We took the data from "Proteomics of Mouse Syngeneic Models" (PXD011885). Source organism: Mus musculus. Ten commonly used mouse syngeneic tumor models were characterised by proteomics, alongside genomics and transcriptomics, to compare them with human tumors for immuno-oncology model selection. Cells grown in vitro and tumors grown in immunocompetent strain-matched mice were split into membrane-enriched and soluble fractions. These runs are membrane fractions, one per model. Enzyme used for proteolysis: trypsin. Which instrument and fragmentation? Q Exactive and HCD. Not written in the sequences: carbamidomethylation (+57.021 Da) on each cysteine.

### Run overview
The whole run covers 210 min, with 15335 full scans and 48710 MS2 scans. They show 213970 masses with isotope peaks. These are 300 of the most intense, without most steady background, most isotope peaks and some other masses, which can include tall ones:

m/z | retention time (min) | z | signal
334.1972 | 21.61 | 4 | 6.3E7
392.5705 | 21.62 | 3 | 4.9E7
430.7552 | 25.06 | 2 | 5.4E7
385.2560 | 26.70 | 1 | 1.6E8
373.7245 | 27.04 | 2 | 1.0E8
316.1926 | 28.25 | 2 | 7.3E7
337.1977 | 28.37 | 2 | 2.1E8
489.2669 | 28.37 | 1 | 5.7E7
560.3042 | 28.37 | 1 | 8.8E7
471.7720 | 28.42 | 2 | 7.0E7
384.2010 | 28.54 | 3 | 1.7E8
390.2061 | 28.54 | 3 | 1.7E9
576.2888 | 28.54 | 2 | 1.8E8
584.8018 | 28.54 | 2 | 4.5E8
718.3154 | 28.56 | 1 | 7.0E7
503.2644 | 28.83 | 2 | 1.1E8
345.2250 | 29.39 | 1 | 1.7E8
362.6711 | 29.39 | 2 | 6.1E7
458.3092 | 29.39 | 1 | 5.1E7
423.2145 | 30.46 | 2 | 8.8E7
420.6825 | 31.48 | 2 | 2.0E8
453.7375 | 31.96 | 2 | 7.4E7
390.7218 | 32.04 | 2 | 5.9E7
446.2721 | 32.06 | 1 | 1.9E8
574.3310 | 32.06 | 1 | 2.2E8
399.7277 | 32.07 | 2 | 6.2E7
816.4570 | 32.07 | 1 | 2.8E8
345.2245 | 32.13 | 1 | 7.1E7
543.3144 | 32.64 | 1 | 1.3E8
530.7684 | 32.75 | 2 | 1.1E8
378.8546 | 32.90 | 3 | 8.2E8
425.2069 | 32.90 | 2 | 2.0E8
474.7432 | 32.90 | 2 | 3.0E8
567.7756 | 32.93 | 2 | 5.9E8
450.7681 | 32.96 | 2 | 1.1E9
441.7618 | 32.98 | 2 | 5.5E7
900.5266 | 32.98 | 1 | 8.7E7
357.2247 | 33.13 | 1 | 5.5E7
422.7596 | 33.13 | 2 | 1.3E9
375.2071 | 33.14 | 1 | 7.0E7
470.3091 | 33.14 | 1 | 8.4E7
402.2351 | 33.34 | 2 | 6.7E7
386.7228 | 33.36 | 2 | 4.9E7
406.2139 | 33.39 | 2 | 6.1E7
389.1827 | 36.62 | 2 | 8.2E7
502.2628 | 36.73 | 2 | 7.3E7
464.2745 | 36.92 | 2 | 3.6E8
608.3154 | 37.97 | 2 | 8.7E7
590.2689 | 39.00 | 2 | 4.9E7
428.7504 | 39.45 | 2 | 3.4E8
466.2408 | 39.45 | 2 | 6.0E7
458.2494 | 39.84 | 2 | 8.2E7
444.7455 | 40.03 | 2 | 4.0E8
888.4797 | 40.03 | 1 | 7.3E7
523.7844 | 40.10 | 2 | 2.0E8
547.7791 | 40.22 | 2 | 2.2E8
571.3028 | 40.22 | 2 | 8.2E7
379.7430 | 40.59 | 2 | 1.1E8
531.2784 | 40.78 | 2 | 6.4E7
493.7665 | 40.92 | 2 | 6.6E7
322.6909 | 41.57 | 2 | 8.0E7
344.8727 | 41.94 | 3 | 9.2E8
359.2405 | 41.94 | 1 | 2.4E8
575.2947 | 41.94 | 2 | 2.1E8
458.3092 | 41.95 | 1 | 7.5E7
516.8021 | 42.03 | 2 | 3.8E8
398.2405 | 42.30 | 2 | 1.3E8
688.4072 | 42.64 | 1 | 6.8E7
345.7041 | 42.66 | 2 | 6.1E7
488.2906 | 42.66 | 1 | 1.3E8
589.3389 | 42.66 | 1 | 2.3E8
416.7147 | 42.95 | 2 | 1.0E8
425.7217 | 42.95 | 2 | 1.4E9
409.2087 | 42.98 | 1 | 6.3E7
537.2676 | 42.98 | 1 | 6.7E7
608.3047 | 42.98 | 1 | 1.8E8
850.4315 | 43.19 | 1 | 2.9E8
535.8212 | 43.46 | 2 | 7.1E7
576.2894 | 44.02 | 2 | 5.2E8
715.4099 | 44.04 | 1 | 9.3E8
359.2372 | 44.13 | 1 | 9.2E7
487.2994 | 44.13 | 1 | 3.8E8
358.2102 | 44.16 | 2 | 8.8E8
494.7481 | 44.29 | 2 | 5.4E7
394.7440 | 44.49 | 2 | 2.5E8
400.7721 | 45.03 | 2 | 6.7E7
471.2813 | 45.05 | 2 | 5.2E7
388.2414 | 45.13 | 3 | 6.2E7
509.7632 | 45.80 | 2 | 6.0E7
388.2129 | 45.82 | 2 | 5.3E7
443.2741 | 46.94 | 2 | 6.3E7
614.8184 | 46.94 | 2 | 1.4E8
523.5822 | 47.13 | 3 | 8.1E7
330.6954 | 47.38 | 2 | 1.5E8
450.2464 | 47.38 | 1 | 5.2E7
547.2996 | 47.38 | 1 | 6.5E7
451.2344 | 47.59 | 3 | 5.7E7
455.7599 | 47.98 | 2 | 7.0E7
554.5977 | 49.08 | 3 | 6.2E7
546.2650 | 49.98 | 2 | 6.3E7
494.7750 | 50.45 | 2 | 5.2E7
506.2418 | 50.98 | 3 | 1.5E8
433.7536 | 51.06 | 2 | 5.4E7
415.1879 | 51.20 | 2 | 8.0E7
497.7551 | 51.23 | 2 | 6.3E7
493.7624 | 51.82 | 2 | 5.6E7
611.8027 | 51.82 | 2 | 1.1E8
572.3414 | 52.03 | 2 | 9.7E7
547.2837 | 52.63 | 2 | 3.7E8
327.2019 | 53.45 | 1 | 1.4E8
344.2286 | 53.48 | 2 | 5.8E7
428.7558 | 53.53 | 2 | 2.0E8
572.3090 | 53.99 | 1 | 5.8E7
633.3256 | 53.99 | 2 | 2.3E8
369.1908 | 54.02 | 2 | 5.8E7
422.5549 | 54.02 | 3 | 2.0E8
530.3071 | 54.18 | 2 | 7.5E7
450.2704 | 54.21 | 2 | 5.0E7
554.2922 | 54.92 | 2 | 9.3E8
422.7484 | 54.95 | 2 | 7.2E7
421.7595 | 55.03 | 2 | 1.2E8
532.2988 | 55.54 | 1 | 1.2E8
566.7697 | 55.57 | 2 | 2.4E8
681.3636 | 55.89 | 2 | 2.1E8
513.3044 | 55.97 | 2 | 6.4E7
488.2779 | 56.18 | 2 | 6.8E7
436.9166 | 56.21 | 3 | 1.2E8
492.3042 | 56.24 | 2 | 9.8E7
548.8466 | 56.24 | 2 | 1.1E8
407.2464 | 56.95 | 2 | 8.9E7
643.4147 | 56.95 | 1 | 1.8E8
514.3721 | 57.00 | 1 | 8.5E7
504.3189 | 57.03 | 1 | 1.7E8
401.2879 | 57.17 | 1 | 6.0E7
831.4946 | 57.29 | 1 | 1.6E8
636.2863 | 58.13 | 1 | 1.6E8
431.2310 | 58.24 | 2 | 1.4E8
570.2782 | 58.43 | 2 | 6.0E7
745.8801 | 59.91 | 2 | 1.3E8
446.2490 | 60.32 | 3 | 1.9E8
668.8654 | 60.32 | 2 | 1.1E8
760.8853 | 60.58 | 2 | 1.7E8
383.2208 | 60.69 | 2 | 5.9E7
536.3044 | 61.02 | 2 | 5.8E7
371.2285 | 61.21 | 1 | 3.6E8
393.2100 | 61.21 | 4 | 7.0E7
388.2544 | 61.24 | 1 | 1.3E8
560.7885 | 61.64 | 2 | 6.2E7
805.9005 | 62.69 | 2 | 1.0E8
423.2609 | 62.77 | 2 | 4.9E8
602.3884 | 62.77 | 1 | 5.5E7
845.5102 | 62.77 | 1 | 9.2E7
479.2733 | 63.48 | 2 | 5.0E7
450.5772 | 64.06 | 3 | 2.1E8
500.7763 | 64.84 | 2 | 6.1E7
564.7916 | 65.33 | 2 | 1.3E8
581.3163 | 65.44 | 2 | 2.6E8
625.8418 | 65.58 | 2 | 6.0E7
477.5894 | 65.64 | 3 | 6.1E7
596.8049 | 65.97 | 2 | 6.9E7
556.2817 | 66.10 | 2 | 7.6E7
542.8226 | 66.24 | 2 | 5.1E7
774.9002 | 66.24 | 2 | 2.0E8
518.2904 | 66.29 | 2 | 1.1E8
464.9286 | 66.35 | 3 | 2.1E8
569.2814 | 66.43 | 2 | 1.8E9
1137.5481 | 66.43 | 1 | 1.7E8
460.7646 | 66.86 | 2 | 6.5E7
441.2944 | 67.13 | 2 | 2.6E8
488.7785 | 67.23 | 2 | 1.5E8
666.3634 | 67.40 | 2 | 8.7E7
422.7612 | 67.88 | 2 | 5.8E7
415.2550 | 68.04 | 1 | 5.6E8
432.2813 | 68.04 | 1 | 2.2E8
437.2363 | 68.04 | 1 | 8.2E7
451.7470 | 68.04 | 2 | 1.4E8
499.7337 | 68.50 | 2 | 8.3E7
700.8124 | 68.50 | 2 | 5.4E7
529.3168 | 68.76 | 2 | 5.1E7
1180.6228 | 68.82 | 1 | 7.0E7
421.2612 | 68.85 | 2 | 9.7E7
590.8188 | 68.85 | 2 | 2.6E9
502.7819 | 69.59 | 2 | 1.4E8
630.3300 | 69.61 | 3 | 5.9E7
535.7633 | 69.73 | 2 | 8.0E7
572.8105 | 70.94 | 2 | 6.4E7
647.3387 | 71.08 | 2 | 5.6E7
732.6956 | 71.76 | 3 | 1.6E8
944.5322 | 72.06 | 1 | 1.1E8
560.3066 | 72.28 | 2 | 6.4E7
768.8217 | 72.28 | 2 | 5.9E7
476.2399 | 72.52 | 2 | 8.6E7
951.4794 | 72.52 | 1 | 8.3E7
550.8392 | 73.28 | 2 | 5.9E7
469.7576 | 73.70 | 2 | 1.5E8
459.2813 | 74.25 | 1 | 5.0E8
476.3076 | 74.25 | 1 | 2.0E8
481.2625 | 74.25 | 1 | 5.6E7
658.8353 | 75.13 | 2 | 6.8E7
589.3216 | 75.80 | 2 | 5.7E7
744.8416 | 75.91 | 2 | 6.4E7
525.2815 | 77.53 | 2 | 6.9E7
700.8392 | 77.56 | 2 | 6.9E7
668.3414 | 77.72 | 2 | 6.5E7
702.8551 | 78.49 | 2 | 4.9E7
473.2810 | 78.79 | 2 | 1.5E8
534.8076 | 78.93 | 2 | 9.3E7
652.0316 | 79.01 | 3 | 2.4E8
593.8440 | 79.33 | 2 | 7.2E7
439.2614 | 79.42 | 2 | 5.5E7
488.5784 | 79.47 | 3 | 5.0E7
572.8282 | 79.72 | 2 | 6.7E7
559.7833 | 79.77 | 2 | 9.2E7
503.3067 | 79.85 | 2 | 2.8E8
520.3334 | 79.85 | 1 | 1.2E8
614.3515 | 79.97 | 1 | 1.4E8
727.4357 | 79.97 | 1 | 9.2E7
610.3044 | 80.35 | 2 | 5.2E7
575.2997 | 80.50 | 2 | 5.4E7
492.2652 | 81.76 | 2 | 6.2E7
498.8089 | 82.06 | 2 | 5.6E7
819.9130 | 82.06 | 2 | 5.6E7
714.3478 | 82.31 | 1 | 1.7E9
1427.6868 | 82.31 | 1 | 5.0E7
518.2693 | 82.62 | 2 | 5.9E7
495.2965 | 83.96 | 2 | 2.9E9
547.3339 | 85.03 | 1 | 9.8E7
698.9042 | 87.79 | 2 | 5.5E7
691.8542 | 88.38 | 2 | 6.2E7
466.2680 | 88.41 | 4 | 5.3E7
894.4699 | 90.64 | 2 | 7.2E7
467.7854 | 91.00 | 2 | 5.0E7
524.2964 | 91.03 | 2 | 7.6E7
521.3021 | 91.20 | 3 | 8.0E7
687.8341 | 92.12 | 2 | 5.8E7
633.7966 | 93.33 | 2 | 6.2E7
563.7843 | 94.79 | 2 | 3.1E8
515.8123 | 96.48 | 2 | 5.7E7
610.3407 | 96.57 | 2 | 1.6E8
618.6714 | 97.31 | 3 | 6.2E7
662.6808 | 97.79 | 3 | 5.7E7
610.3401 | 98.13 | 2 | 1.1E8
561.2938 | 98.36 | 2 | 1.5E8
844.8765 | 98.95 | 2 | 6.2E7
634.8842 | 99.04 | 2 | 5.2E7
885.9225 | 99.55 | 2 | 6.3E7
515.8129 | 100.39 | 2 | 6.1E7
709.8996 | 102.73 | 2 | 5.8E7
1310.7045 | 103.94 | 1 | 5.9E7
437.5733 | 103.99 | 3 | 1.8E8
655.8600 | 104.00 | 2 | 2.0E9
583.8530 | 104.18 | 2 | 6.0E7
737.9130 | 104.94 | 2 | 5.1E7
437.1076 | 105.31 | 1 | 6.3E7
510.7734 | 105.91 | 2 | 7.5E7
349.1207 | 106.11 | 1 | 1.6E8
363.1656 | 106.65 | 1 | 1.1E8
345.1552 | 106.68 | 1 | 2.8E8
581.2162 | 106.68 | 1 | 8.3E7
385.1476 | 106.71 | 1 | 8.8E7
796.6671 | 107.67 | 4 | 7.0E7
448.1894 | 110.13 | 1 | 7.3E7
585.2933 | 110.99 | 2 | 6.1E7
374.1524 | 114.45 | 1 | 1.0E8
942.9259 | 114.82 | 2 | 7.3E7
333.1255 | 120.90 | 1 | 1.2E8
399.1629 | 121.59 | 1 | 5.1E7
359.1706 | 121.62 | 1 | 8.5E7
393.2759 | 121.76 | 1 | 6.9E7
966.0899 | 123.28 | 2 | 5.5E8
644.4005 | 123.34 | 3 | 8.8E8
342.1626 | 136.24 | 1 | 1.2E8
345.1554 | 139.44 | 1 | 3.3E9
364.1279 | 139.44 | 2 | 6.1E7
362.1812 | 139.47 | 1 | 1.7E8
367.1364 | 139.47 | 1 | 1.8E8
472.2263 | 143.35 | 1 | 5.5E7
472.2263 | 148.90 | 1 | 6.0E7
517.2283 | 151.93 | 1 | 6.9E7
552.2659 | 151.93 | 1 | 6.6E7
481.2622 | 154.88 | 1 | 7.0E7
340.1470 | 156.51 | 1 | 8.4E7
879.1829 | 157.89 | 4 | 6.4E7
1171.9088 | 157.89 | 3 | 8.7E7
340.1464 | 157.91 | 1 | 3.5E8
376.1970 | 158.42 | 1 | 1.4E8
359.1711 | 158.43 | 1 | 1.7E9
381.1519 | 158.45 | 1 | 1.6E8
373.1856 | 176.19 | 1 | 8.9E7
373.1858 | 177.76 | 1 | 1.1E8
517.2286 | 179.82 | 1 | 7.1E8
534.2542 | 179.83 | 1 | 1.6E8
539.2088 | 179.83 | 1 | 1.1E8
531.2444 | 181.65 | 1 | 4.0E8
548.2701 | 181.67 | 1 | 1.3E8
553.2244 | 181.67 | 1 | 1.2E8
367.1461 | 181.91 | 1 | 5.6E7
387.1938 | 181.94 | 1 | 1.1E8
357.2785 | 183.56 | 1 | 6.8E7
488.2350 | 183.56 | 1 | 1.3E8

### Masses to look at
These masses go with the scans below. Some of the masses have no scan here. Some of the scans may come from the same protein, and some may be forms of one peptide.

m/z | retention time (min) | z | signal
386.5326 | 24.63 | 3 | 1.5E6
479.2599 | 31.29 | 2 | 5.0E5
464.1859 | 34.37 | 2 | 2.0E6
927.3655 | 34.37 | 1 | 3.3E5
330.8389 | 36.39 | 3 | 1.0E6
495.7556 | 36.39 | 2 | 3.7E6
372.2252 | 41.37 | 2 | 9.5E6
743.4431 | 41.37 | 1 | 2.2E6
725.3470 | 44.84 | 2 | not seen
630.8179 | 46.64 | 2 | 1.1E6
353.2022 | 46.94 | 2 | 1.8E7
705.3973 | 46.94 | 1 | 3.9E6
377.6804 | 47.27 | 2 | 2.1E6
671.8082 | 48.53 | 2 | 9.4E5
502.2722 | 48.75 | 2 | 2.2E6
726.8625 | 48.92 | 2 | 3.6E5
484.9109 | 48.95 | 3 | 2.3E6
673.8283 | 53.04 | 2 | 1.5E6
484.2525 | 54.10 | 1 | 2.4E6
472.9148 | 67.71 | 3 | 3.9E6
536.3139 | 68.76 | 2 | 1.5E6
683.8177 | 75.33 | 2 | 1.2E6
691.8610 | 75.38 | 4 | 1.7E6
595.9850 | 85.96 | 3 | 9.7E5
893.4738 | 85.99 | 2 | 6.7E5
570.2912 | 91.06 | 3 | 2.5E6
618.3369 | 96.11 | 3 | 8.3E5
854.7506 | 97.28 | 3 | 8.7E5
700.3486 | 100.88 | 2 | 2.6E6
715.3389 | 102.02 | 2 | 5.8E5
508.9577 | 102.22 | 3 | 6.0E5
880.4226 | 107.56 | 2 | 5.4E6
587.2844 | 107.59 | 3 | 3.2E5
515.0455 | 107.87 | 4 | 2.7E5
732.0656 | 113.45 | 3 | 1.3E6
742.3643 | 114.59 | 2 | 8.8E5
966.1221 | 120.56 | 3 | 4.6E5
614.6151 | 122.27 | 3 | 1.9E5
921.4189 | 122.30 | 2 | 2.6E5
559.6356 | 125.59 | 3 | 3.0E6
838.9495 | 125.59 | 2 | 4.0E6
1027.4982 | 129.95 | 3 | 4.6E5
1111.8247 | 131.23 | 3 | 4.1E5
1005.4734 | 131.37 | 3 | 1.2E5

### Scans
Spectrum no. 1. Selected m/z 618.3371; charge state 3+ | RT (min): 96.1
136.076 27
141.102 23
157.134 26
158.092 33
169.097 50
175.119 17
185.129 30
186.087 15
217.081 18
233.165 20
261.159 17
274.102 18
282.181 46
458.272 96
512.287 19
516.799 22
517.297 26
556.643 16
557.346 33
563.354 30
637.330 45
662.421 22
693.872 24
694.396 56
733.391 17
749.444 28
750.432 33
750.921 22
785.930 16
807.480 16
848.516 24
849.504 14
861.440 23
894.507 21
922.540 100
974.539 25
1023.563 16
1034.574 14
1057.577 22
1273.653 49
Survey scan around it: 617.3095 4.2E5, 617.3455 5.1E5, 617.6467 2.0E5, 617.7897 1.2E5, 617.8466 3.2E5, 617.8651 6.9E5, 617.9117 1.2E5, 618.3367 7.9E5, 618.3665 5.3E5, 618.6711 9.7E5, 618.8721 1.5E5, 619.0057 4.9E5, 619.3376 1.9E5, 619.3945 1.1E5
Call: NAPALISEYSLHVPSVR, 99%
From: Inositol 1,4,5-trisphosphate receptor-interacting protein (Itprip, Q3TNL8)
Identified fragments: 175.119 y1 | 458.272 y4 | 557.346 y5 | 694.396 y6 | 807.480 y7 | 894.507 y8 | 1057.577 y9 | 1273.653 y11 | 637.330 y11++ | 693.872 y12++ | 785.930 y14++ | 556.643 y15+++ | 186.087 b2 | 158.092 a2 | 141.102 internal-AP-CO | 157.134 internal-AL-CO | 169.097 internal-AP | 185.129 internal-AL | 217.081 internal-SE | 282.181 internal-PAL | 136.076 Y immonium

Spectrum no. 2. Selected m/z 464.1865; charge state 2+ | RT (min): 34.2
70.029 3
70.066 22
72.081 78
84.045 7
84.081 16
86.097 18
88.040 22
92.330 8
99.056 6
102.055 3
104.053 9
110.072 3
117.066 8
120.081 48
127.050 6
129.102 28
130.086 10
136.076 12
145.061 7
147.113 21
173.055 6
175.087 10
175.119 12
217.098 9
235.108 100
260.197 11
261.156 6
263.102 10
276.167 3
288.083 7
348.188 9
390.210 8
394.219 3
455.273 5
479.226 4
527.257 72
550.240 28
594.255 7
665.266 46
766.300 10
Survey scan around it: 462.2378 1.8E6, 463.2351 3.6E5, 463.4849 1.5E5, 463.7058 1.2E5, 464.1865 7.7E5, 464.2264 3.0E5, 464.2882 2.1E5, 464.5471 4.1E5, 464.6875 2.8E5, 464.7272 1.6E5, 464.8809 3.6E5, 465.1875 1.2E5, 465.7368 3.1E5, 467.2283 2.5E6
Call: DFDCNTR, 99%
From: Gap junction beta-3 protein (Gjb3, P28231) (or a close relative)
Identified fragments: 175.119 y1 | 276.167 y2 | 390.210 y3 | 550.240 y4 | 665.266 y5 | 263.102 b2 | 88.040 a1 | 235.108 a2 | 120.081 F immonium

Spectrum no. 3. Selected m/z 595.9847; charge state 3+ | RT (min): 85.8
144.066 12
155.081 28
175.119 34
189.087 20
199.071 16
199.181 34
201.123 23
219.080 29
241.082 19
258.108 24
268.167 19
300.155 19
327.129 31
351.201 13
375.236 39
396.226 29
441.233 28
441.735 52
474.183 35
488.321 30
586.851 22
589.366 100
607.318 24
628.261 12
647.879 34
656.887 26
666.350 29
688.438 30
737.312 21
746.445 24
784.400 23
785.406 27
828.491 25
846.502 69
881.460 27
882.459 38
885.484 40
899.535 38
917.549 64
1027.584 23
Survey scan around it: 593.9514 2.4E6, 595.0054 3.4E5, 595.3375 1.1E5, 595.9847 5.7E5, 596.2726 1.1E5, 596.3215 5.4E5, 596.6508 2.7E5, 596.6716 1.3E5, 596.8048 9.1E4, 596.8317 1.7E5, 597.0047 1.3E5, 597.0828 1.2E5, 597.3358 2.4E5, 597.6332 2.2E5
Call: DTQEPGIQAGTVTIISR, 99%
From: Nectin-2 (Nectin2, P32507)
Identified fragments: 175.119 y1 | 375.236 y3 | 488.321 y4 | 589.366 y5 | 688.438 y6 | 846.502 y8 | 917.549 y9 | 656.887 y13++ | 474.183 b4 | 628.261 b6 | 828.491 y8-H2O | 899.535 y9-H2O | 1027.584 y10-H2O | 647.879 y13-H2O++ | 199.071 b2-H2O | 327.129 b3-H2O | 189.087 a2 | 155.081 internal-PG | 201.123 internal-TV | 258.108 internal-QE | 268.167 internal-PGI | 396.226 internal-PGIQ

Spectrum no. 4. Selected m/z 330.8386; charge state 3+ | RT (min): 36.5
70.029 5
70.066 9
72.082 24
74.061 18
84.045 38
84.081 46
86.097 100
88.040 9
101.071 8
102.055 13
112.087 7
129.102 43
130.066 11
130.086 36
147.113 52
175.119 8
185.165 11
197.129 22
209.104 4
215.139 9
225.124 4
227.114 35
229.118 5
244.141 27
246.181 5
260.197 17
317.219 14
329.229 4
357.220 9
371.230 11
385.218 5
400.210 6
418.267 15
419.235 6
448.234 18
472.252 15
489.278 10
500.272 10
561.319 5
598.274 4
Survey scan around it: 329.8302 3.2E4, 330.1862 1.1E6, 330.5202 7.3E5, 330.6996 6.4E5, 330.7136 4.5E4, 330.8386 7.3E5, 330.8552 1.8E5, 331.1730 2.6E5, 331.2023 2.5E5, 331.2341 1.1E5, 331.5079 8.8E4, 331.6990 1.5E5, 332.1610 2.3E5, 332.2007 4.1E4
Call: RWGTDEVK, 85%
From: Annexin A4 (Anxa4, P97429)
Identified fragments: 147.113 y1 | 74.061 y1++ | 246.181 y2 | 400.210 b3 | 129.102 y1-H2O | 130.086 y1-NH3 | 598.274 b5-H2O | 72.082 V immonium | 84.045 E-H2O immonium | 84.081 K-NH3 immonium | 88.040 D immonium | 102.055 E immonium | 112.087 R-NH3 immonium

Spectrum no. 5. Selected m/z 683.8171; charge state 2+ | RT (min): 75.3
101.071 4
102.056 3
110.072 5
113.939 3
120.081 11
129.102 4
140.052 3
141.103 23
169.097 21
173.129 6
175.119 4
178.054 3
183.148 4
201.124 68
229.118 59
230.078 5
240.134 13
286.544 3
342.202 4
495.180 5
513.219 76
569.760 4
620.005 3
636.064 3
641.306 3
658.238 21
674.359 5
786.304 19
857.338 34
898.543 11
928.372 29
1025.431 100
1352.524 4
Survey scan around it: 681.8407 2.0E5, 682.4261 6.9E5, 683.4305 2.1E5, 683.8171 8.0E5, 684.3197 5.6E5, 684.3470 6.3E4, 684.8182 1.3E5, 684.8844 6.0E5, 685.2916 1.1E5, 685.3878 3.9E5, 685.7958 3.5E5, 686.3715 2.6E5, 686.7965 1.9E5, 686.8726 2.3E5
Call: DLLPAAQYCCR, 99%
From: Fibronectin type III domain-containing protein 3B (Fndc3b, Q6NWW9)
Identified fragments: 175.119 y1 | 495.180 y3 | 658.238 y4 | 786.304 y5 | 857.338 y6 | 928.372 y7 | 1025.431 y8 | 513.219 y8++ | 569.760 y9++ | 229.118 b2 | 342.202 b3 | 201.124 a2 | 141.103 internal-PA-CO | 169.097 internal-PA | 240.134 internal-PAA | 101.071 Q immonium

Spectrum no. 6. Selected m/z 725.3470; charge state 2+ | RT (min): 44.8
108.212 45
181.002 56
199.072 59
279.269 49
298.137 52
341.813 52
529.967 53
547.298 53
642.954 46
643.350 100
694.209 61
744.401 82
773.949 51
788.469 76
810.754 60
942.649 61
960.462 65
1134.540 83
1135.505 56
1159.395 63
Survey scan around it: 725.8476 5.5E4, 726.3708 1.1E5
Call: ESVSSSETPISNGR, 90%
From: Adenylate cyclase type 7 (Adcy7, P51829)
Identified fragments: 643.350 y6 | 744.401 y7 | 960.462 y9 | 1134.540 y11 | 199.072 b2-H2O | 298.137 b3-H2O

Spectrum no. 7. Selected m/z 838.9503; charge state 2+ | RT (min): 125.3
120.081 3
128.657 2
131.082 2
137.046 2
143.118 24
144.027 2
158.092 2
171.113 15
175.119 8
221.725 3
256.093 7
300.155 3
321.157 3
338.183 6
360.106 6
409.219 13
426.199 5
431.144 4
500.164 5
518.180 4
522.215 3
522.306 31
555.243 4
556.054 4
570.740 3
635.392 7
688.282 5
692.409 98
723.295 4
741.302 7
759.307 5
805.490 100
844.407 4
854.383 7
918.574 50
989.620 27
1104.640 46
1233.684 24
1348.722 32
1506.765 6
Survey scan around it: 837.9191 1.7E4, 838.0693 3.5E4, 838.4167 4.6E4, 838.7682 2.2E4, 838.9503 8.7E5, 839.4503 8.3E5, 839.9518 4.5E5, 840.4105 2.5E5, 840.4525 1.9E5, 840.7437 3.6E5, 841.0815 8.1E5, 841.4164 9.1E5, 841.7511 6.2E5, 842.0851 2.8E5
Call: GLGTDEDAIIGILAYR, 99%
From: Annexin A4 (Anxa4, P97429)
Identified fragments: 175.119 y1 | 338.183 y2 | 409.219 y3 | 522.306 y4 | 635.392 y5 | 692.409 y6 | 805.490 y7 | 918.574 y8 | 989.620 y9 | 1104.640 y10 | 1233.684 y11 | 1348.722 y12 | 1506.765 y14 | 171.113 b2 | 688.282 b7 | 759.307 b8 | 158.092 y1-NH3 | 321.157 y2-NH3 | 426.199 b5-H2O | 555.243 b6-H2O | 741.302 b8-H2O | 854.383 b9-H2O | 143.118 a2 | 300.155 internal-DAI | 360.106 internal-DED | 431.144 internal-DEDA

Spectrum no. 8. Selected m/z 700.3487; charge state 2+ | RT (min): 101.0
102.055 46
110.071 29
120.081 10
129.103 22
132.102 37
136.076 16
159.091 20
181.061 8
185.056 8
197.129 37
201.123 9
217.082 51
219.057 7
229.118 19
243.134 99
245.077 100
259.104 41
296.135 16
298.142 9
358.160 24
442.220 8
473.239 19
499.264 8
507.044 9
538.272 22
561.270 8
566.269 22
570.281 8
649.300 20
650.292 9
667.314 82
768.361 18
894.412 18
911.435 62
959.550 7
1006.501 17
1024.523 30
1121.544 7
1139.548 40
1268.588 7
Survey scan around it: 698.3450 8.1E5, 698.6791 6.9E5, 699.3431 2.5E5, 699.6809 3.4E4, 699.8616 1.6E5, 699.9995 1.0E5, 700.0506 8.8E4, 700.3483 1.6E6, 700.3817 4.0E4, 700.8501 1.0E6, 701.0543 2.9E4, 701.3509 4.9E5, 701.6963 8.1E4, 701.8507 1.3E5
Call: SGNLGHTPFLDEL, 99%
From: Cytochrome b-c1 complex subunit 2, mitochondrial (Uqcrc2, Q9DB77)
Identified fragments: 132.102 y1 | 259.104 b3 | 566.269 b6 | 667.314 b7 | 911.435 b9 | 1024.523 b10 | 1139.548 b11 | 570.281 b11++ | 1268.588 b12 | 243.134 y2-H2O | 358.160 y3-H2O | 649.300 b7-H2O | 650.292 b7-NH3 | 894.412 b9-NH3 | 1006.501 b10-H2O | 1121.544 b11-H2O | 561.270 b11-H2O++ | 538.272 a6 | 201.123 internal-LD-CO | 217.082 internal-DE-CO | 229.118 internal-LD | 245.077 internal-DE | 296.135 internal-GHT | 473.239 internal-PFLD | 102.055 E immonium | 110.071 H immonium | 120.081 F immonium

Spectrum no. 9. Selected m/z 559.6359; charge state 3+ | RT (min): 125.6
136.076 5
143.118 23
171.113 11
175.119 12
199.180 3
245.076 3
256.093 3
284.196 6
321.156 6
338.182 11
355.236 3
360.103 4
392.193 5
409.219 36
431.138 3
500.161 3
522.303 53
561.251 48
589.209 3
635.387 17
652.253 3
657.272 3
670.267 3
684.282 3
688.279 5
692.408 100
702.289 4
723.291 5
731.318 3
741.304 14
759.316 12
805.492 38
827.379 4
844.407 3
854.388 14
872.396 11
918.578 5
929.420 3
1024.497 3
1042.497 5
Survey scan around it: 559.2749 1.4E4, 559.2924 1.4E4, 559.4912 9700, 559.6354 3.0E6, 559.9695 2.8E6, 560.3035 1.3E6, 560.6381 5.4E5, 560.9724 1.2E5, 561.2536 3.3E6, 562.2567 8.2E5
Same neutral mass as scan 7, at another charge and at about the same time. Shared peaks include that scan's y1, y2, y3, y4, y5, y6, y7 and y8.
Call: GLGTDEDAIIGILAYR, 99%
From: Annexin A4 (Anxa4, P97429)
Identified fragments: 175.119 y1 | 338.182 y2 | 409.219 y3 | 522.303 y4 | 635.387 y5 | 692.408 y6 | 805.492 y7 | 918.578 y8 | 171.113 b2 | 688.279 b7 | 759.316 b8 | 872.396 b9 | 1042.497 b11 | 321.156 y2-NH3 | 392.193 y3-NH3 | 670.267 b7-H2O | 741.304 b8-H2O | 854.388 b9-H2O | 1024.497 b11-H2O | 143.118 a2 | 731.318 a8 | 844.407 a9 | 245.076 internal-DE | 284.196 internal-IIG | 355.236 internal-AIIG | 360.103 internal-DED | 431.138 internal-DEDA | 136.076 Y immonium

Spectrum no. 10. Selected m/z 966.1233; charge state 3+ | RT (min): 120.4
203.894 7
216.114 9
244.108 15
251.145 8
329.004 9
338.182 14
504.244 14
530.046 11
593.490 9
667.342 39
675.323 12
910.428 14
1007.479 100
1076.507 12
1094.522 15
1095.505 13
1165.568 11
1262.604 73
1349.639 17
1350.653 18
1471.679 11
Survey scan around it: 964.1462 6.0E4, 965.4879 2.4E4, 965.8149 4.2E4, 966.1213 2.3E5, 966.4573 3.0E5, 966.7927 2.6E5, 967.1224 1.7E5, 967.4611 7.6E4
Call: VSFTPDGCVLVGWESPASPGADISEYR, 90%
From: Fibronectin type III domain-containing protein 3B (Fndc3b, Q6NWW9)
Identified fragments: 338.182 y2 | 667.342 y5 | 910.428 y8 | 1007.479 y9 | 504.244 y9++ | 1094.522 y10 | 1262.604 y12 | 1349.639 y13 | 675.323 y13++ | 1076.507 b10 | 216.114 internal-GW-CO | 244.108 internal-GW | 1350.653 y13 iso1

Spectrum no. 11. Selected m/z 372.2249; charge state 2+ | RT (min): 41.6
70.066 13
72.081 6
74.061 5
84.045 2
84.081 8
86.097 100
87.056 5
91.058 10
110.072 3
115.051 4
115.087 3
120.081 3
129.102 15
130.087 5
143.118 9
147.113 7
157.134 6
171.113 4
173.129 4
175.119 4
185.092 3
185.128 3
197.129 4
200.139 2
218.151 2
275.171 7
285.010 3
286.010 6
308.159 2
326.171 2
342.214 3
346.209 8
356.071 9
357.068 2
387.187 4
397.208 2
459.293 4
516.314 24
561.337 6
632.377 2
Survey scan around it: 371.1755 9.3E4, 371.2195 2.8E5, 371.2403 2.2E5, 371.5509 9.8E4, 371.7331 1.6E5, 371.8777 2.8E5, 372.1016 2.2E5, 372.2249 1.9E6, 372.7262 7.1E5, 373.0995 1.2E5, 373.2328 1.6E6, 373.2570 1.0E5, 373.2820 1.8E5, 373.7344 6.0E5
Call: GGLGLAGAK, 99%
From: Cytochrome b-c1 complex subunit 2, mitochondrial (Uqcrc2, Q9DB77)
Identified fragments: 147.113 y1 | 218.151 y2 | 275.171 y3 | 346.209 y4 | 459.293 y5 | 516.314 y6 | 115.051 b2 | 129.102 y1-H2O | 130.087 y1-NH3 | 87.056 a2 | 200.139 a3 | 143.118 internal-GL-CO | 157.134 internal-LA-CO | 171.113 internal-GL | 185.128 internal-LA | 84.081 K-NH3 immonium | 86.097 L/I immonium

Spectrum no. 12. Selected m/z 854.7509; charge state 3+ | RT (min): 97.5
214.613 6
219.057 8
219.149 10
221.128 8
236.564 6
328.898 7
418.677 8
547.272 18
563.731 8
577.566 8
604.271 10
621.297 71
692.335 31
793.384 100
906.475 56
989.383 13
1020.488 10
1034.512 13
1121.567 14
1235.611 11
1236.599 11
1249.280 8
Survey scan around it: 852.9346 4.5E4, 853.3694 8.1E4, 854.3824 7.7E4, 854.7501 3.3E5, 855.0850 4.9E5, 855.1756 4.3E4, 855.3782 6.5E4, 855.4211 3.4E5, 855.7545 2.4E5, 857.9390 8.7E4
Call: FVQGSTTALVCYNSQITAPYADR, 90%
From: Junctional adhesion molecule A (F11r, O88792)
Identified fragments: 621.297 y5 | 692.335 y6 | 793.384 y7 | 906.475 y8 | 1034.512 y9 | 1121.567 y10 | 1235.611 y11 | 604.271 y5-NH3 | 219.149 a2

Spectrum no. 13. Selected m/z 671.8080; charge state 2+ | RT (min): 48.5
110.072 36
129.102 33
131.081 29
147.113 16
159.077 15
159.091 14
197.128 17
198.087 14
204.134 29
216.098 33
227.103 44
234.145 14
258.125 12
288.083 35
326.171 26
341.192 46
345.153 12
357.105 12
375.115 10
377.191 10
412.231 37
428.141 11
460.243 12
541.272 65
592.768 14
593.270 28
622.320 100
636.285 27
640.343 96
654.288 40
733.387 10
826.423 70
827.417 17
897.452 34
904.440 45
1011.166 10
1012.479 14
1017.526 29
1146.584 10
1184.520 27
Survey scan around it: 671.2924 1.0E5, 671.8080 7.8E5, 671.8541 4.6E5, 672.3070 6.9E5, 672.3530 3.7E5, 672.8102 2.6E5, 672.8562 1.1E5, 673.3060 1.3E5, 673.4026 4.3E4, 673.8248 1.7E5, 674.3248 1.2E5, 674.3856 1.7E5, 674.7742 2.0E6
Call: unassigned

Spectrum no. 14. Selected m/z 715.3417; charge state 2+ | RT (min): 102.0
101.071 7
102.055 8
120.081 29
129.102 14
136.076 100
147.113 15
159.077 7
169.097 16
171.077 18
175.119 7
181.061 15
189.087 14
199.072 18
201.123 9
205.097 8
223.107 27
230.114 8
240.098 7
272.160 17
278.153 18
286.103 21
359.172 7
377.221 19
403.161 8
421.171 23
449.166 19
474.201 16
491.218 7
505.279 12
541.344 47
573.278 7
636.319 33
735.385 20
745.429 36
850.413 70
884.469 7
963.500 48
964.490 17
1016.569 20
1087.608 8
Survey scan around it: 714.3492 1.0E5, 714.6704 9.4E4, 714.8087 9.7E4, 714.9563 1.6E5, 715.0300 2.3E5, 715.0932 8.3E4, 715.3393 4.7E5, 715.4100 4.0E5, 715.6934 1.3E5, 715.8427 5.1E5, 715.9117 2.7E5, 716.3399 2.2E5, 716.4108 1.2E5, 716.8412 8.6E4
Call: ESSYLDVMQVMK, 99%
From: Inositol 1,4,5-trisphosphate receptor-interacting protein (Itprip, Q3TNL8)
Identified fragments: 147.113 y1 | 278.153 y2 | 377.221 y3 | 505.279 y4 | 636.319 y5 | 735.385 y6 | 850.413 y7 | 963.500 y8 | 129.102 y1-H2O | 199.072 b2-H2O | 286.103 b3-H2O | 449.166 b4-H2O | 102.055 a1 | 189.087 a2 | 359.172 internal-VMQ | 474.201 internal-DVMQ | 101.071 Q immonium | 136.076 Y immonium

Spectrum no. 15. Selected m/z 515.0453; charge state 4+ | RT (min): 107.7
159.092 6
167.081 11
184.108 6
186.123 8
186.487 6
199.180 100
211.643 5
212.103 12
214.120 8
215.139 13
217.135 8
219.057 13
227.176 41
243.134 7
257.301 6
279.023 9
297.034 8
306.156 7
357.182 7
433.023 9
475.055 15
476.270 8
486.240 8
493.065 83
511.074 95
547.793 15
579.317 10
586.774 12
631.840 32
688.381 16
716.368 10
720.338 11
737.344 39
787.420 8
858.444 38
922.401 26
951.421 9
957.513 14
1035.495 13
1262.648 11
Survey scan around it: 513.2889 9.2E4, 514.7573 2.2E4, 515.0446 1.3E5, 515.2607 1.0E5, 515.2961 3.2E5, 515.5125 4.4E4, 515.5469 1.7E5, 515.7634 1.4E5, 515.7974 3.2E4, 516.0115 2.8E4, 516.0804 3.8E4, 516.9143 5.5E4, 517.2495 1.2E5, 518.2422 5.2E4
Call: LLLENVLPAHVAAHFIGDK, 99%
From: Adenylate cyclase type 7 (Adcy7, P51829)
Identified fragments: 579.317 y5 | 716.368 y6 | 787.420 y7 | 858.444 y8 | 957.513 y9 | 547.793 y10++ | 1262.648 y12 | 631.840 y12++ | 688.381 y13++ | 227.176 b2 | 199.180 a2 | 306.156 internal-PAH

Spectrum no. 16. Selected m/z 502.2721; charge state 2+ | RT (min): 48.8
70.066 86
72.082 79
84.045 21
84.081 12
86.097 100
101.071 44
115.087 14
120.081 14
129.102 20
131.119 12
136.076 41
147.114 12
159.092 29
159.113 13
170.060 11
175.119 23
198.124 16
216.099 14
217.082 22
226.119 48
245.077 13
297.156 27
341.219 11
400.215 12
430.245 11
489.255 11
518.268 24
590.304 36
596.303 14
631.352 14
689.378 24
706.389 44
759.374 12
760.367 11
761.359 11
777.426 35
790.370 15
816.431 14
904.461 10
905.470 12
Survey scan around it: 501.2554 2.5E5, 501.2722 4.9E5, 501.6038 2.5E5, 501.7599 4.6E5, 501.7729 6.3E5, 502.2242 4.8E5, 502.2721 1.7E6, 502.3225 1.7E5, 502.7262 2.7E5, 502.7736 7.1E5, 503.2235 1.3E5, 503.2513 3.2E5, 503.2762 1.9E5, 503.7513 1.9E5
Call: VSQVTWQR, 99%
From: Nectin-2 (Nectin2, P32507)
Identified fragments: 175.119 y1 | 489.255 y3 | 590.304 y4 | 689.378 y5 | 904.461 y7 | 400.215 y6-H2O++ | 297.156 b3-H2O | 159.113 a2 | 72.082 V immonium | 84.045 Q-NH3 immonium | 101.071 Q immonium | 159.092 W immonium

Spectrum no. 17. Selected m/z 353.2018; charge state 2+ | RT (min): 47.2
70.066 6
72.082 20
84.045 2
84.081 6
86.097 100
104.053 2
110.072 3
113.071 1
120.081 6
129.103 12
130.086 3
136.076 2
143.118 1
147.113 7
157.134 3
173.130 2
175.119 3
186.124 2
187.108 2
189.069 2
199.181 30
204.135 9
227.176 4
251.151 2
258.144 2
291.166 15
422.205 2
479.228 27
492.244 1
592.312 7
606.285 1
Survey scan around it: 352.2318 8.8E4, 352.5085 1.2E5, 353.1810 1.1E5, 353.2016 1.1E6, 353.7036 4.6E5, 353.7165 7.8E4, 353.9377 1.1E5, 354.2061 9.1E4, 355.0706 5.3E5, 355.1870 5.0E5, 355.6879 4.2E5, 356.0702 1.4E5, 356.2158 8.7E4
Call: LLGMSGK, 99%
From: Nucleophosmin (Npm1, Q61937)
Identified fragments: 147.113 y1 | 204.135 y2 | 291.166 y3 | 422.205 y4 | 479.228 y5 | 592.312 y6 | 227.176 b2 | 129.103 y1-H2O | 130.086 y1-NH3 | 186.124 y2-H2O | 187.108 y2-NH3 | 199.181 a2 | 189.069 internal-GM | 84.081 K-NH3 immonium | 86.097 L/I immonium | 104.053 M immonium

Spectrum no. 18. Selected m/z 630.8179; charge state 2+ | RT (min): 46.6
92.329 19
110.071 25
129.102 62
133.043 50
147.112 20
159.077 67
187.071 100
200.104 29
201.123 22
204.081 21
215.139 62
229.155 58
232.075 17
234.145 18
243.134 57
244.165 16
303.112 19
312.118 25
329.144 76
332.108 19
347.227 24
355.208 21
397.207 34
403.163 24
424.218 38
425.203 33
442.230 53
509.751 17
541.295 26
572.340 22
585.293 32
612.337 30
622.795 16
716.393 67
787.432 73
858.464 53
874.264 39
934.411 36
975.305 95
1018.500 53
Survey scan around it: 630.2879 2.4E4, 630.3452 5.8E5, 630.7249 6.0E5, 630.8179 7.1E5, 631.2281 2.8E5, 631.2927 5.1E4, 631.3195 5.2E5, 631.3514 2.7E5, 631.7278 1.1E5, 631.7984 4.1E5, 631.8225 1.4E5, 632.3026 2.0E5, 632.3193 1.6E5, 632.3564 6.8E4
Call: LECAASGPQSLK, 99%
From: Fibronectin type III domain-containing protein 3B (Fndc3b, Q6NWW9)
Identified fragments: 147.112 y1 | 347.227 y3 | 572.340 y5 | 716.393 y7 | 787.432 y8 | 858.464 y9 | 1018.500 y10 | 509.751 y10++ | 243.134 b2 | 403.163 b3 | 129.102 y1-H2O | 612.337 y6-NH3 | 215.139 a2 | 303.112 internal-CAA | 133.043 C(cam) immonium

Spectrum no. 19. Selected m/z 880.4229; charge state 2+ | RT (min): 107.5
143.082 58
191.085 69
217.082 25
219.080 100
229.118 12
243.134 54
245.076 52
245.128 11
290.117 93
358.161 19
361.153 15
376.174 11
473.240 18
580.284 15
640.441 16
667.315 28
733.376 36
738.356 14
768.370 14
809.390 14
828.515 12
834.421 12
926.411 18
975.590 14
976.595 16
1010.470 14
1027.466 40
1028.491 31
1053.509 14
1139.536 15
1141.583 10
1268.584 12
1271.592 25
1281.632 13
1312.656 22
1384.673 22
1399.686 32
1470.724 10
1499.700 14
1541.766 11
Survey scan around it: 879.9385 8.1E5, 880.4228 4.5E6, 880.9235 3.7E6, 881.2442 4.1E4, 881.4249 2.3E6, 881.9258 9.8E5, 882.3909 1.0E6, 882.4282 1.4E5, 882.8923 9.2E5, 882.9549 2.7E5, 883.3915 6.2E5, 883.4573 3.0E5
Relative to scan 8, the neutral mass is about 360.15 Da heavier. Moved by the same mass: scan 8's b6 to 926.411 (b10 here), b7 to 1027.466 (b11 here), b9 to 1271.592 (b13 here), b10 to 1384.673 (b14 here), b11 to 1499.700 (b15 here).
Call: SMAASGNLGHTPFLDEL, 99%
From: Cytochrome b-c1 complex subunit 2, mitochondrial (Uqcrc2, Q9DB77)
Identified fragments: 376.174 y3 | 733.376 y6 | 834.421 y7 | 1028.491 y9 | 1141.583 y10 | 1312.656 y12 | 1399.686 y13 | 1470.724 y14 | 1541.766 y15 | 219.080 b2 | 290.117 b3 | 361.153 b4 | 926.411 b10 | 1027.466 b11 | 1271.592 b13 | 1384.673 b14 | 1499.700 b15 | 243.134 y2-H2O | 358.161 y3-H2O | 191.085 a2 | 143.082 internal-AA | 217.082 internal-DE-CO | 229.118 internal-LD | 245.076 internal-DE | 245.128 internal-PF | 473.240 internal-PFLD

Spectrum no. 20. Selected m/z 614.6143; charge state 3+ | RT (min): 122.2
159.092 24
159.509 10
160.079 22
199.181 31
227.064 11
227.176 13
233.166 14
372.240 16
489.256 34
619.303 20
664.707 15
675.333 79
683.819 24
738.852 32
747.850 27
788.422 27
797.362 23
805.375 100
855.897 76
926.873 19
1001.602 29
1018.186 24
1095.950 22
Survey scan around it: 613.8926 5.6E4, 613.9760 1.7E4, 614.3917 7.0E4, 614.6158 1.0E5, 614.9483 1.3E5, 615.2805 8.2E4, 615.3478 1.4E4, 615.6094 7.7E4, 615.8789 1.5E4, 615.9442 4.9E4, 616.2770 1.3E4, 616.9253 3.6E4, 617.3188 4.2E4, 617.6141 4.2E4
Call: MTDQEAIQDLWQWR with a sodium ion in place of a proton (+21.982 Da); the site is not settled, 90%
From: Nucleophosmin (Npm1, Q61937)
Identified fragments: 489.256 y3 | 675.333 y4 | 788.422 y5 | 619.303 y9++ | 683.819 y10++ | 747.850 y11++ | 805.375 y12++ | 855.897 y13++ | 738.852 y11-H2O++ | 159.092 W immonium

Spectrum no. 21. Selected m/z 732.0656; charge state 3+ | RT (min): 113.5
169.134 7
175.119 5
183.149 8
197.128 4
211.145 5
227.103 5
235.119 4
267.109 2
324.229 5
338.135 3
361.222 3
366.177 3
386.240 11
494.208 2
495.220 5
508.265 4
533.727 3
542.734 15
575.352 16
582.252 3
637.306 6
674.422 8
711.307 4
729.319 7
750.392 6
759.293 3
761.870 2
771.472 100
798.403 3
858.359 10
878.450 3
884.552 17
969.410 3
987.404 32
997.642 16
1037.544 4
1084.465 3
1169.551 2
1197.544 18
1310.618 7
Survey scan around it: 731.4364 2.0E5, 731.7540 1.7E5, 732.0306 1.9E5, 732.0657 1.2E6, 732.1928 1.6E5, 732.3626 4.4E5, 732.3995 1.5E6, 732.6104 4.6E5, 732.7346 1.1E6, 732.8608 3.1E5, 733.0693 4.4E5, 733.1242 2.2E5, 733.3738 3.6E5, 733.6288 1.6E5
Call: VEHESFEEPILLPVTLSVR, 99%
From: Nectin-2 (Nectin2, P32507)
Identified fragments: 175.119 y1 | 361.222 y3 | 575.352 y5 | 674.422 y6 | 771.472 y7 | 386.240 y7++ | 884.552 y8 | 997.642 y9 | 366.177 b3 | 495.220 b4 | 582.252 b5 | 729.319 b6 | 858.359 b7 | 987.404 b8 | 494.208 b8++ | 1084.465 b9 | 542.734 b9++ | 1197.544 b10 | 1310.618 b11 | 711.307 b6-H2O | 533.727 b9-H2O++ | 1169.551 a10 | 169.134 internal-PV-CO | 183.149 internal-PI-CO | 197.128 internal-PV | 211.145 internal-PI | 227.103 internal-EP | 267.109 internal-EH | 324.229 internal-PIL

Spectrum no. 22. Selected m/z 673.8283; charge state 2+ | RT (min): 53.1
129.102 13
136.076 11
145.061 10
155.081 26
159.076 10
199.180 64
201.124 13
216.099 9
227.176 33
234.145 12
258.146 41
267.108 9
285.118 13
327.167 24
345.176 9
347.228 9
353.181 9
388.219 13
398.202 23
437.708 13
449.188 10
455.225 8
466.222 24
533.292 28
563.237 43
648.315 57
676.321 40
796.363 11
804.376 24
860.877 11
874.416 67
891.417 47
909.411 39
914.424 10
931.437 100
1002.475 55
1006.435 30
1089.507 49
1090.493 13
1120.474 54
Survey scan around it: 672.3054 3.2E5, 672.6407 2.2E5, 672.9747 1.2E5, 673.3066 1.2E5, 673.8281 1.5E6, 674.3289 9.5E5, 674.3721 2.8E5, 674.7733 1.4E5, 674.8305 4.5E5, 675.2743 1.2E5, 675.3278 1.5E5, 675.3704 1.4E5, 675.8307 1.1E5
Call: LLNDSQLNNCR, 99%
From: E3 ubiquitin-protein ligase UHRF1 (Uhrf1, Q8VDF2)
Identified fragments: 449.188 y3 | 563.237 y4 | 676.321 y5 | 804.376 y6 | 891.417 y7 | 1006.435 y8 | 1120.474 y9 | 227.176 b2 | 199.180 a2

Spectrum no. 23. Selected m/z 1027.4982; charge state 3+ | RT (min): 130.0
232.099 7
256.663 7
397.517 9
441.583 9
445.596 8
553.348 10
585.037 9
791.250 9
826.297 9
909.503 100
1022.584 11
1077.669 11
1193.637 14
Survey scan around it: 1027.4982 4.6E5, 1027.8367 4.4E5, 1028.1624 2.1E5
Call: NDIGTSGYSQEVVCYTLGNIPQMPLAPR, 60%
From: Fibronectin type III domain-containing protein 3B (Fndc3b, Q6NWW9), if the peptide is right
Identified fragments: 553.348 y5 | 909.503 y8 | 1022.584 y9 | 1193.637 y11

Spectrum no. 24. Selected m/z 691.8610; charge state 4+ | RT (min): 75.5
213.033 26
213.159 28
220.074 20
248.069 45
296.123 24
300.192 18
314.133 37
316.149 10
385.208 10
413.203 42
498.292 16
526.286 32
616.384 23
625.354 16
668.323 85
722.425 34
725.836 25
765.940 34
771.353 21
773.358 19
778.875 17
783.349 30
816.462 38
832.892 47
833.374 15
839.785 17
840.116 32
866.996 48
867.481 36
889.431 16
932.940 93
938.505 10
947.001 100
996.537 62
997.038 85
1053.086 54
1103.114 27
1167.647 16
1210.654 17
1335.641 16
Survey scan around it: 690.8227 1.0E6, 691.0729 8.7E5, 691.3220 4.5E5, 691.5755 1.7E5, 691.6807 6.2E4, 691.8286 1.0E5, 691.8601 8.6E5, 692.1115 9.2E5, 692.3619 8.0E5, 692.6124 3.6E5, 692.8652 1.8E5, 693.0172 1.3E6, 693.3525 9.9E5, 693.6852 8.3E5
Call: SCPSEVLVCTTSPDRPGPPTRPLIK, 90%
From: Fibronectin type III domain-containing protein 3B (Fndc3b, Q6NWW9)
Identified fragments: 616.384 y11++ | 722.425 y13++ | 765.940 y14++ | 816.462 y15++ | 866.996 y16++ | 947.001 y17++ | 996.537 y18++ | 1053.086 y19++ | 1210.654 y22++ | 839.785 y23+++ | 248.069 b2 | 773.358 b7 | 220.074 a2 | 296.123 internal-PSE-H2O | 314.133 internal-PSE | 316.149 internal-SEV | 413.203 internal-PSEV | 526.286 internal-PSEVL | 625.354 internal-PSEVLV | 840.116 y23+++ iso1 | 997.038 y18++ iso1

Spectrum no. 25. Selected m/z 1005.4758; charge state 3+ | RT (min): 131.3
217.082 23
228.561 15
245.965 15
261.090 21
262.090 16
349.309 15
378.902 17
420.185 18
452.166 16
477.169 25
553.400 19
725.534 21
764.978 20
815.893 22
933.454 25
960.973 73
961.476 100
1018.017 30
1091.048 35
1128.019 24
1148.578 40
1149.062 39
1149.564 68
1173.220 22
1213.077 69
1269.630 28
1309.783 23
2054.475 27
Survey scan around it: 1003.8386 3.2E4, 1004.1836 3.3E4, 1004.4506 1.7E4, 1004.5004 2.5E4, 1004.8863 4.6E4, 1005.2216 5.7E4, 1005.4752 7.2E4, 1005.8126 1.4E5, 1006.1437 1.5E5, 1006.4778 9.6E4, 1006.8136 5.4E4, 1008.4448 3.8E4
Call: TDMELEDFIGVGSMYENWQVERPLR, 90%
From: Inositol 1,4,5-trisphosphate receptor-interacting protein (Itprip, Q3TNL8)
Identified fragments: 960.973 y16++ | 1091.048 y18++ | 1148.578 y19++ | 1213.077 y20++ | 1269.630 y21++ | 933.454 y23+++ | 217.082 b2 | 477.169 b4 | 961.476 y16++ iso1

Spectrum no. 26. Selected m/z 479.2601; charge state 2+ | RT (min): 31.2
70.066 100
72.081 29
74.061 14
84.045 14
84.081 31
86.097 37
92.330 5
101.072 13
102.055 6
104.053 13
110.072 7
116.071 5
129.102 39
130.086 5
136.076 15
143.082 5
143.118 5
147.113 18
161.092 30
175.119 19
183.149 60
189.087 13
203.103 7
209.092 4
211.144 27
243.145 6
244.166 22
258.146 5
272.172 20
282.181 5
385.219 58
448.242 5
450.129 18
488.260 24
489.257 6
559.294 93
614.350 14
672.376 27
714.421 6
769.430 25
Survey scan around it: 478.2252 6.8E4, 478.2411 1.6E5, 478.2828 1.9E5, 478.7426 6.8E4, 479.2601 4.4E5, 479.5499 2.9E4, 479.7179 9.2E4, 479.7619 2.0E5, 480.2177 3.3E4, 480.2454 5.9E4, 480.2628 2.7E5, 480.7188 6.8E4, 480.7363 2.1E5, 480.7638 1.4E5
Call: TSPLAAQNR, 99%
From: Adenylate cyclase type 7 (Adcy7, P51829)
Identified fragments: 175.119 y1 | 488.260 y4 | 559.294 y5 | 672.376 y6 | 769.430 y7 | 385.219 y7++ | 189.087 b2 | 74.061 a1 | 161.092 a2 | 258.146 a3 | 143.082 internal-AA | 183.149 internal-PL-CO | 211.144 internal-PL | 282.181 internal-PLA | 70.066 P immonium | 84.045 Q-NH3 immonium | 86.097 L/I immonium | 101.072 Q immonium

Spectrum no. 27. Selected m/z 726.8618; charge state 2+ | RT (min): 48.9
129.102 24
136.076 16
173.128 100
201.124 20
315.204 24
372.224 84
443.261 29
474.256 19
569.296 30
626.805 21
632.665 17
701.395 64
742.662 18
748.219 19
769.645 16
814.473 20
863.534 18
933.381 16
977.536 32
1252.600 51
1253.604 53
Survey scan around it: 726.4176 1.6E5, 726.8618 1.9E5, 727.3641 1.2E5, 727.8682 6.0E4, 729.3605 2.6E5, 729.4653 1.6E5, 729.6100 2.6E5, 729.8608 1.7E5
Call: TVDCYIARPTEK, 99%
From: Gap junction beta-3 protein (Gjb3, P28231) (or a close relative)
Identified fragments: 474.256 y4 | 701.395 y6 | 814.473 y7 | 977.536 y8 | 569.296 y9++ | 1252.600 y10 | 626.805 y10++ | 201.124 b2 | 129.102 y1-H2O | 173.128 a2 | 136.076 Y immonium | 1253.604 y10 iso1

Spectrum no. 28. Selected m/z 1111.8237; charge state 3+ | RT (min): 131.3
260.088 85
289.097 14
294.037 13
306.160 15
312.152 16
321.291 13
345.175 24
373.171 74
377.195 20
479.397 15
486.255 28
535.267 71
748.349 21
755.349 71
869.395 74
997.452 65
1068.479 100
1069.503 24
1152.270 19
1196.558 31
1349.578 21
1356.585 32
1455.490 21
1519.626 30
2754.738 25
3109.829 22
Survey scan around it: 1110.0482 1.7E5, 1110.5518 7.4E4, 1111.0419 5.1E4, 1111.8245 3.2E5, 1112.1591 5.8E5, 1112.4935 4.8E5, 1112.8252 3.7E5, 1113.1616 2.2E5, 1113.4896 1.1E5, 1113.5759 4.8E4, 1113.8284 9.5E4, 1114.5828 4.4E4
Call: SGDLIFDPVTAFDSGEYYCQAQNGYGTAMR, 90%
From: Junctional adhesion molecule A (F11r, O88792)
Identified fragments: 306.160 y2 | 377.195 y3 | 535.267 y5 | 755.349 y7 | 869.395 y8 | 997.452 y9 | 1068.479 y10 | 1196.558 y11 | 1356.585 y12 | 1519.626 y13 | 260.088 b3 | 373.171 b4 | 486.255 b5 | 748.349 b7 | 345.175 a4 | 289.097 internal-CQ

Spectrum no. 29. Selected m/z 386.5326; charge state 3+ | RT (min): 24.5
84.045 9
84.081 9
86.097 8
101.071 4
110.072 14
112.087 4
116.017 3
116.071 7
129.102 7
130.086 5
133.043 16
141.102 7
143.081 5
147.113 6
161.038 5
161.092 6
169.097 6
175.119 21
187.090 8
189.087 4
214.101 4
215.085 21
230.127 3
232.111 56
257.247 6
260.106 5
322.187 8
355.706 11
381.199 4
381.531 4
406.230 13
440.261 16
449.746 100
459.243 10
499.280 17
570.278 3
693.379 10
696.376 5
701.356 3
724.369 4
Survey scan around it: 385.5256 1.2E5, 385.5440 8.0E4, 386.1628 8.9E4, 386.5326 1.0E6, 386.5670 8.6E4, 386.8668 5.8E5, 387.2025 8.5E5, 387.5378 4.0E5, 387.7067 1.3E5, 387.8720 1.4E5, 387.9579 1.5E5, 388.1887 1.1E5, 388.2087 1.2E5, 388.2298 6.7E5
Call: CVSTGGRPPAR, 99%
From: Nectin-2 (Nectin2, P32507)
Identified fragments: 175.119 y1 | 440.261 y4 | 355.706 y7++ | 406.230 y8++ | 449.746 y9++ | 499.280 y10++ | 260.106 b2 | 693.379 y7-NH3 | 133.043 a1 | 232.111 a2 | 141.102 internal-PA-CO | 161.092 internal-ST-CO | 169.097 internal-PA | 189.087 internal-ST | 112.087 R-NH3 immonium

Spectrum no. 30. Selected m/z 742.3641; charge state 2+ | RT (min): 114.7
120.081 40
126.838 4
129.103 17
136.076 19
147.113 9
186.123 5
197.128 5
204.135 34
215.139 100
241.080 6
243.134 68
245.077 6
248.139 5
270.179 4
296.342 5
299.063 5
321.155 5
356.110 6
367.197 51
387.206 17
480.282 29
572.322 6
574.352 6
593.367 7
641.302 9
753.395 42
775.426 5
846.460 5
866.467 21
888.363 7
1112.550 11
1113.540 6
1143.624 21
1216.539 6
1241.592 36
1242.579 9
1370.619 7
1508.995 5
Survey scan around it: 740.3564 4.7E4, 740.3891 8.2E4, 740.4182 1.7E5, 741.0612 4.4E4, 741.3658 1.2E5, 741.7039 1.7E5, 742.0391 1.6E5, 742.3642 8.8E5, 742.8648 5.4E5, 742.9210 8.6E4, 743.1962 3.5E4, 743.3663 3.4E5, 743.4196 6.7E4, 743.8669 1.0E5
Call: LEEDMLCLLYGK, 99%
From: Inositol 1,4,5-trisphosphate receptor-interacting protein (Itprip, Q3TNL8)
Identified fragments: 147.113 y1 | 204.135 y2 | 367.197 y3 | 480.282 y4 | 593.367 y5 | 753.395 y6 | 1112.550 y9 | 1241.592 y10 | 243.134 b2 | 129.103 y1-H2O | 186.123 y2-H2O | 215.139 a2 | 245.077 internal-ED | 387.206 internal-LCL | 136.076 Y immonium

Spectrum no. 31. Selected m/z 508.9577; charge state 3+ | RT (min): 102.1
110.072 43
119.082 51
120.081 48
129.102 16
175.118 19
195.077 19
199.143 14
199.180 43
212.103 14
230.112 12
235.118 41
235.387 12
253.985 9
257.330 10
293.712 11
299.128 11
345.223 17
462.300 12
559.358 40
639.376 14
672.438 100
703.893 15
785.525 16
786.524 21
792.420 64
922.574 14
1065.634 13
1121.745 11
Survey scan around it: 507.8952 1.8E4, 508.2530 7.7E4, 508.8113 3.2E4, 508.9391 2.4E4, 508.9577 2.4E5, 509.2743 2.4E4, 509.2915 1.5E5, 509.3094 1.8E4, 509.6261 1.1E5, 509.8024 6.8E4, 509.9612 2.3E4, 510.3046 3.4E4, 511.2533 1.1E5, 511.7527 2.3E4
Call: TQEFPHILTLIGR, 99%
From: Endoplasmic reticulum aminopeptidase 1 (Erap1, Q9EQH2)
Identified fragments: 175.118 y1 | 345.223 y3 | 559.358 y5 | 672.438 y6 | 785.525 y7 | 922.574 y8 | 230.112 b2 | 639.376 y11-H2O++ | 703.893 y12-NH3++ | 212.103 b2-H2O | 235.118 internal-PH | 110.072 H immonium | 120.081 F immonium

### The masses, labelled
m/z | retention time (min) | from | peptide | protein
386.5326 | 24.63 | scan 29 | CVSTGGRPPAR | Nectin2
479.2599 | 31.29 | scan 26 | TSPLAAQNR | Adcy7
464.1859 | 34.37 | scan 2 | DFDCNTR | Gjb3 (or a close relative)
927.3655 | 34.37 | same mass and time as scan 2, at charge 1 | DFDCNTR | Gjb3 (or a close relative)
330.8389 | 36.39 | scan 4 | RWGTDEVK | Anxa4
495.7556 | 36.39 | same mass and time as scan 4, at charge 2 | RWGTDEVK | Anxa4
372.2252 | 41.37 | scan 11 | GGLGLAGAK | Uqcrc2
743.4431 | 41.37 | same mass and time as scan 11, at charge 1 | GGLGLAGAK | Uqcrc2
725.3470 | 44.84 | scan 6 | ESVSSSETPISNGR | Adcy7
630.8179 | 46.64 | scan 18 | LECAASGPQSLK | Fndc3b
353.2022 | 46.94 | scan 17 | LLGMSGK | Npm1
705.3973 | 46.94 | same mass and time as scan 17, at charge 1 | LLGMSGK | Npm1
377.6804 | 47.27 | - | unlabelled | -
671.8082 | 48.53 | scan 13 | unlabelled | -
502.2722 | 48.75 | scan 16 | VSQVTWQR | Nectin2
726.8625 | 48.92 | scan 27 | TVDCYIARPTEK | Gjb3 (or a close relative)
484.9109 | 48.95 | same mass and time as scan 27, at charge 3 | TVDCYIARPTEK | Gjb3 (or a close relative)
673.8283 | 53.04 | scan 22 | LLNDSQLNNCR | Uhrf1
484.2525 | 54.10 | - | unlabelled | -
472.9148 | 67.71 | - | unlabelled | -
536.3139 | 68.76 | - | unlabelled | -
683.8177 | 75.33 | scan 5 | DLLPAAQYCCR | Fndc3b
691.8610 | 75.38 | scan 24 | SCPSEVLVCTTSPDRPGPPTRPLIK | Fndc3b
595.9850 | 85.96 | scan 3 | DTQEPGIQAGTVTIISR | Nectin2
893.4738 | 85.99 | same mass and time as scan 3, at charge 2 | DTQEPGIQAGTVTIISR | Nectin2
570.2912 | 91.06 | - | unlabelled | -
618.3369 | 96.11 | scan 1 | NAPALISEYSLHVPSVR | Itprip
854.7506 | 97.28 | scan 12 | FVQGSTTALVCYNSQITAPYADR | F11r
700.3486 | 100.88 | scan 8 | SGNLGHTPFLDEL | Uqcrc2
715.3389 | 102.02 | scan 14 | ESSYLDVMQVMK | Itprip
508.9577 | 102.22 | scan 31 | TQEFPHILTLIGR | Erap1
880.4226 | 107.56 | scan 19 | SMAASGNLGHTPFLDEL | Uqcrc2
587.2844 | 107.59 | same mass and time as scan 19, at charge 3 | SMAASGNLGHTPFLDEL | Uqcrc2
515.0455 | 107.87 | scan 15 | LLLENVLPAHVAAHFIGDK | Adcy7
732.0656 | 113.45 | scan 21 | VEHESFEEPILLPVTLSVR | Nectin2
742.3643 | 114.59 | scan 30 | LEEDMLCLLYGK | Itprip
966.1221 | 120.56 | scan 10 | VSFTPDGCVLVGWESPASPGADISEYR | Fndc3b
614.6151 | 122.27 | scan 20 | MTDQEAIQDLWQWR with a sodium ion in place of a proton (+21.982 Da) (unlocalised) | Npm1
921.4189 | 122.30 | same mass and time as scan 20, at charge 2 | MTDQEAIQDLWQWR + a sodium ion in place of a proton (+21.982 Da) (site open) | Npm1
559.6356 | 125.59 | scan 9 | GLGTDEDAIIGILAYR | Anxa4
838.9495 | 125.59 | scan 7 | GLGTDEDAIIGILAYR | Anxa4
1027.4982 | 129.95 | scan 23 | NDIGTSGYSQEVVCYTLGNIPQMPLAPR (uncertain) | Fndc3b, if the peptide is right
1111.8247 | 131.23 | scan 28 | SGDLIFDPVTAFDSGEYYCQAQNGYGTAMR | F11r
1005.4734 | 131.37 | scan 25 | TDMELEDFIGVGSMYENWQVERPLR | Itprip

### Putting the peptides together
- Scans 1, 14, 25 and 30: 4 peptides of Inositol 1,4,5-trisphosphate receptor-interacting protein (Itprip, Q3TNL8). These scans cover residues 182-206, 261-272, 294-305 and 529-545 of its 555 residues.
- Scans 2 and 27: 2 peptides of Gap junction beta-3 protein (Gjb3, P28231). These scans cover residues 50-56 and 173-184 of its 270 residues. Each could also come from a close relative.
- Scans 3, 16, 21 and 29: 4 peptides of Nectin-2 (Nectin2, P32507). These scans cover residues 64-71, 174-184, 197-213 and 231-249 of its 530 residues.
- Scans 4, 7 and 9: 2 peptides of Annexin A4 (Anxa4, P97429). These scans cover residues 29-44 and 185-192 of its 319 residues.
- Scans 5, 10, 18 and 24: 4 peptides of Fibronectin type III domain-containing protein 3B (Fndc3b, Q6NWW9). These scans cover residues 560-584, 778-804, 829-839 and 967-978 of its 1207 residues. Scan 23 may belong here too.
- Scans 6, 15 and 26: 3 peptides of Adenylate cyclase type 7 (Adcy7, P51829). These scans cover residues 506-519, 704-712 and 866-884 of its 1099 residues.
- Scans 8, 11 and 19: 3 peptides of Cytochrome b-c1 complex subunit 2, mitochondrial (Uqcrc2, Q9DB77). These scans cover residues 242-250 and 437-453 of its 453 residues.
- Scans 12 and 28: 2 peptides of Junctional adhesion molecule A (F11r, O88792). These scans cover residues 63-85 and 194-223 of its 300 residues.
- Scans 17 and 20: 2 peptides of Nucleophosmin (Npm1, Q61937). These scans cover residues 135-141 and 276-289 of its 292 residues.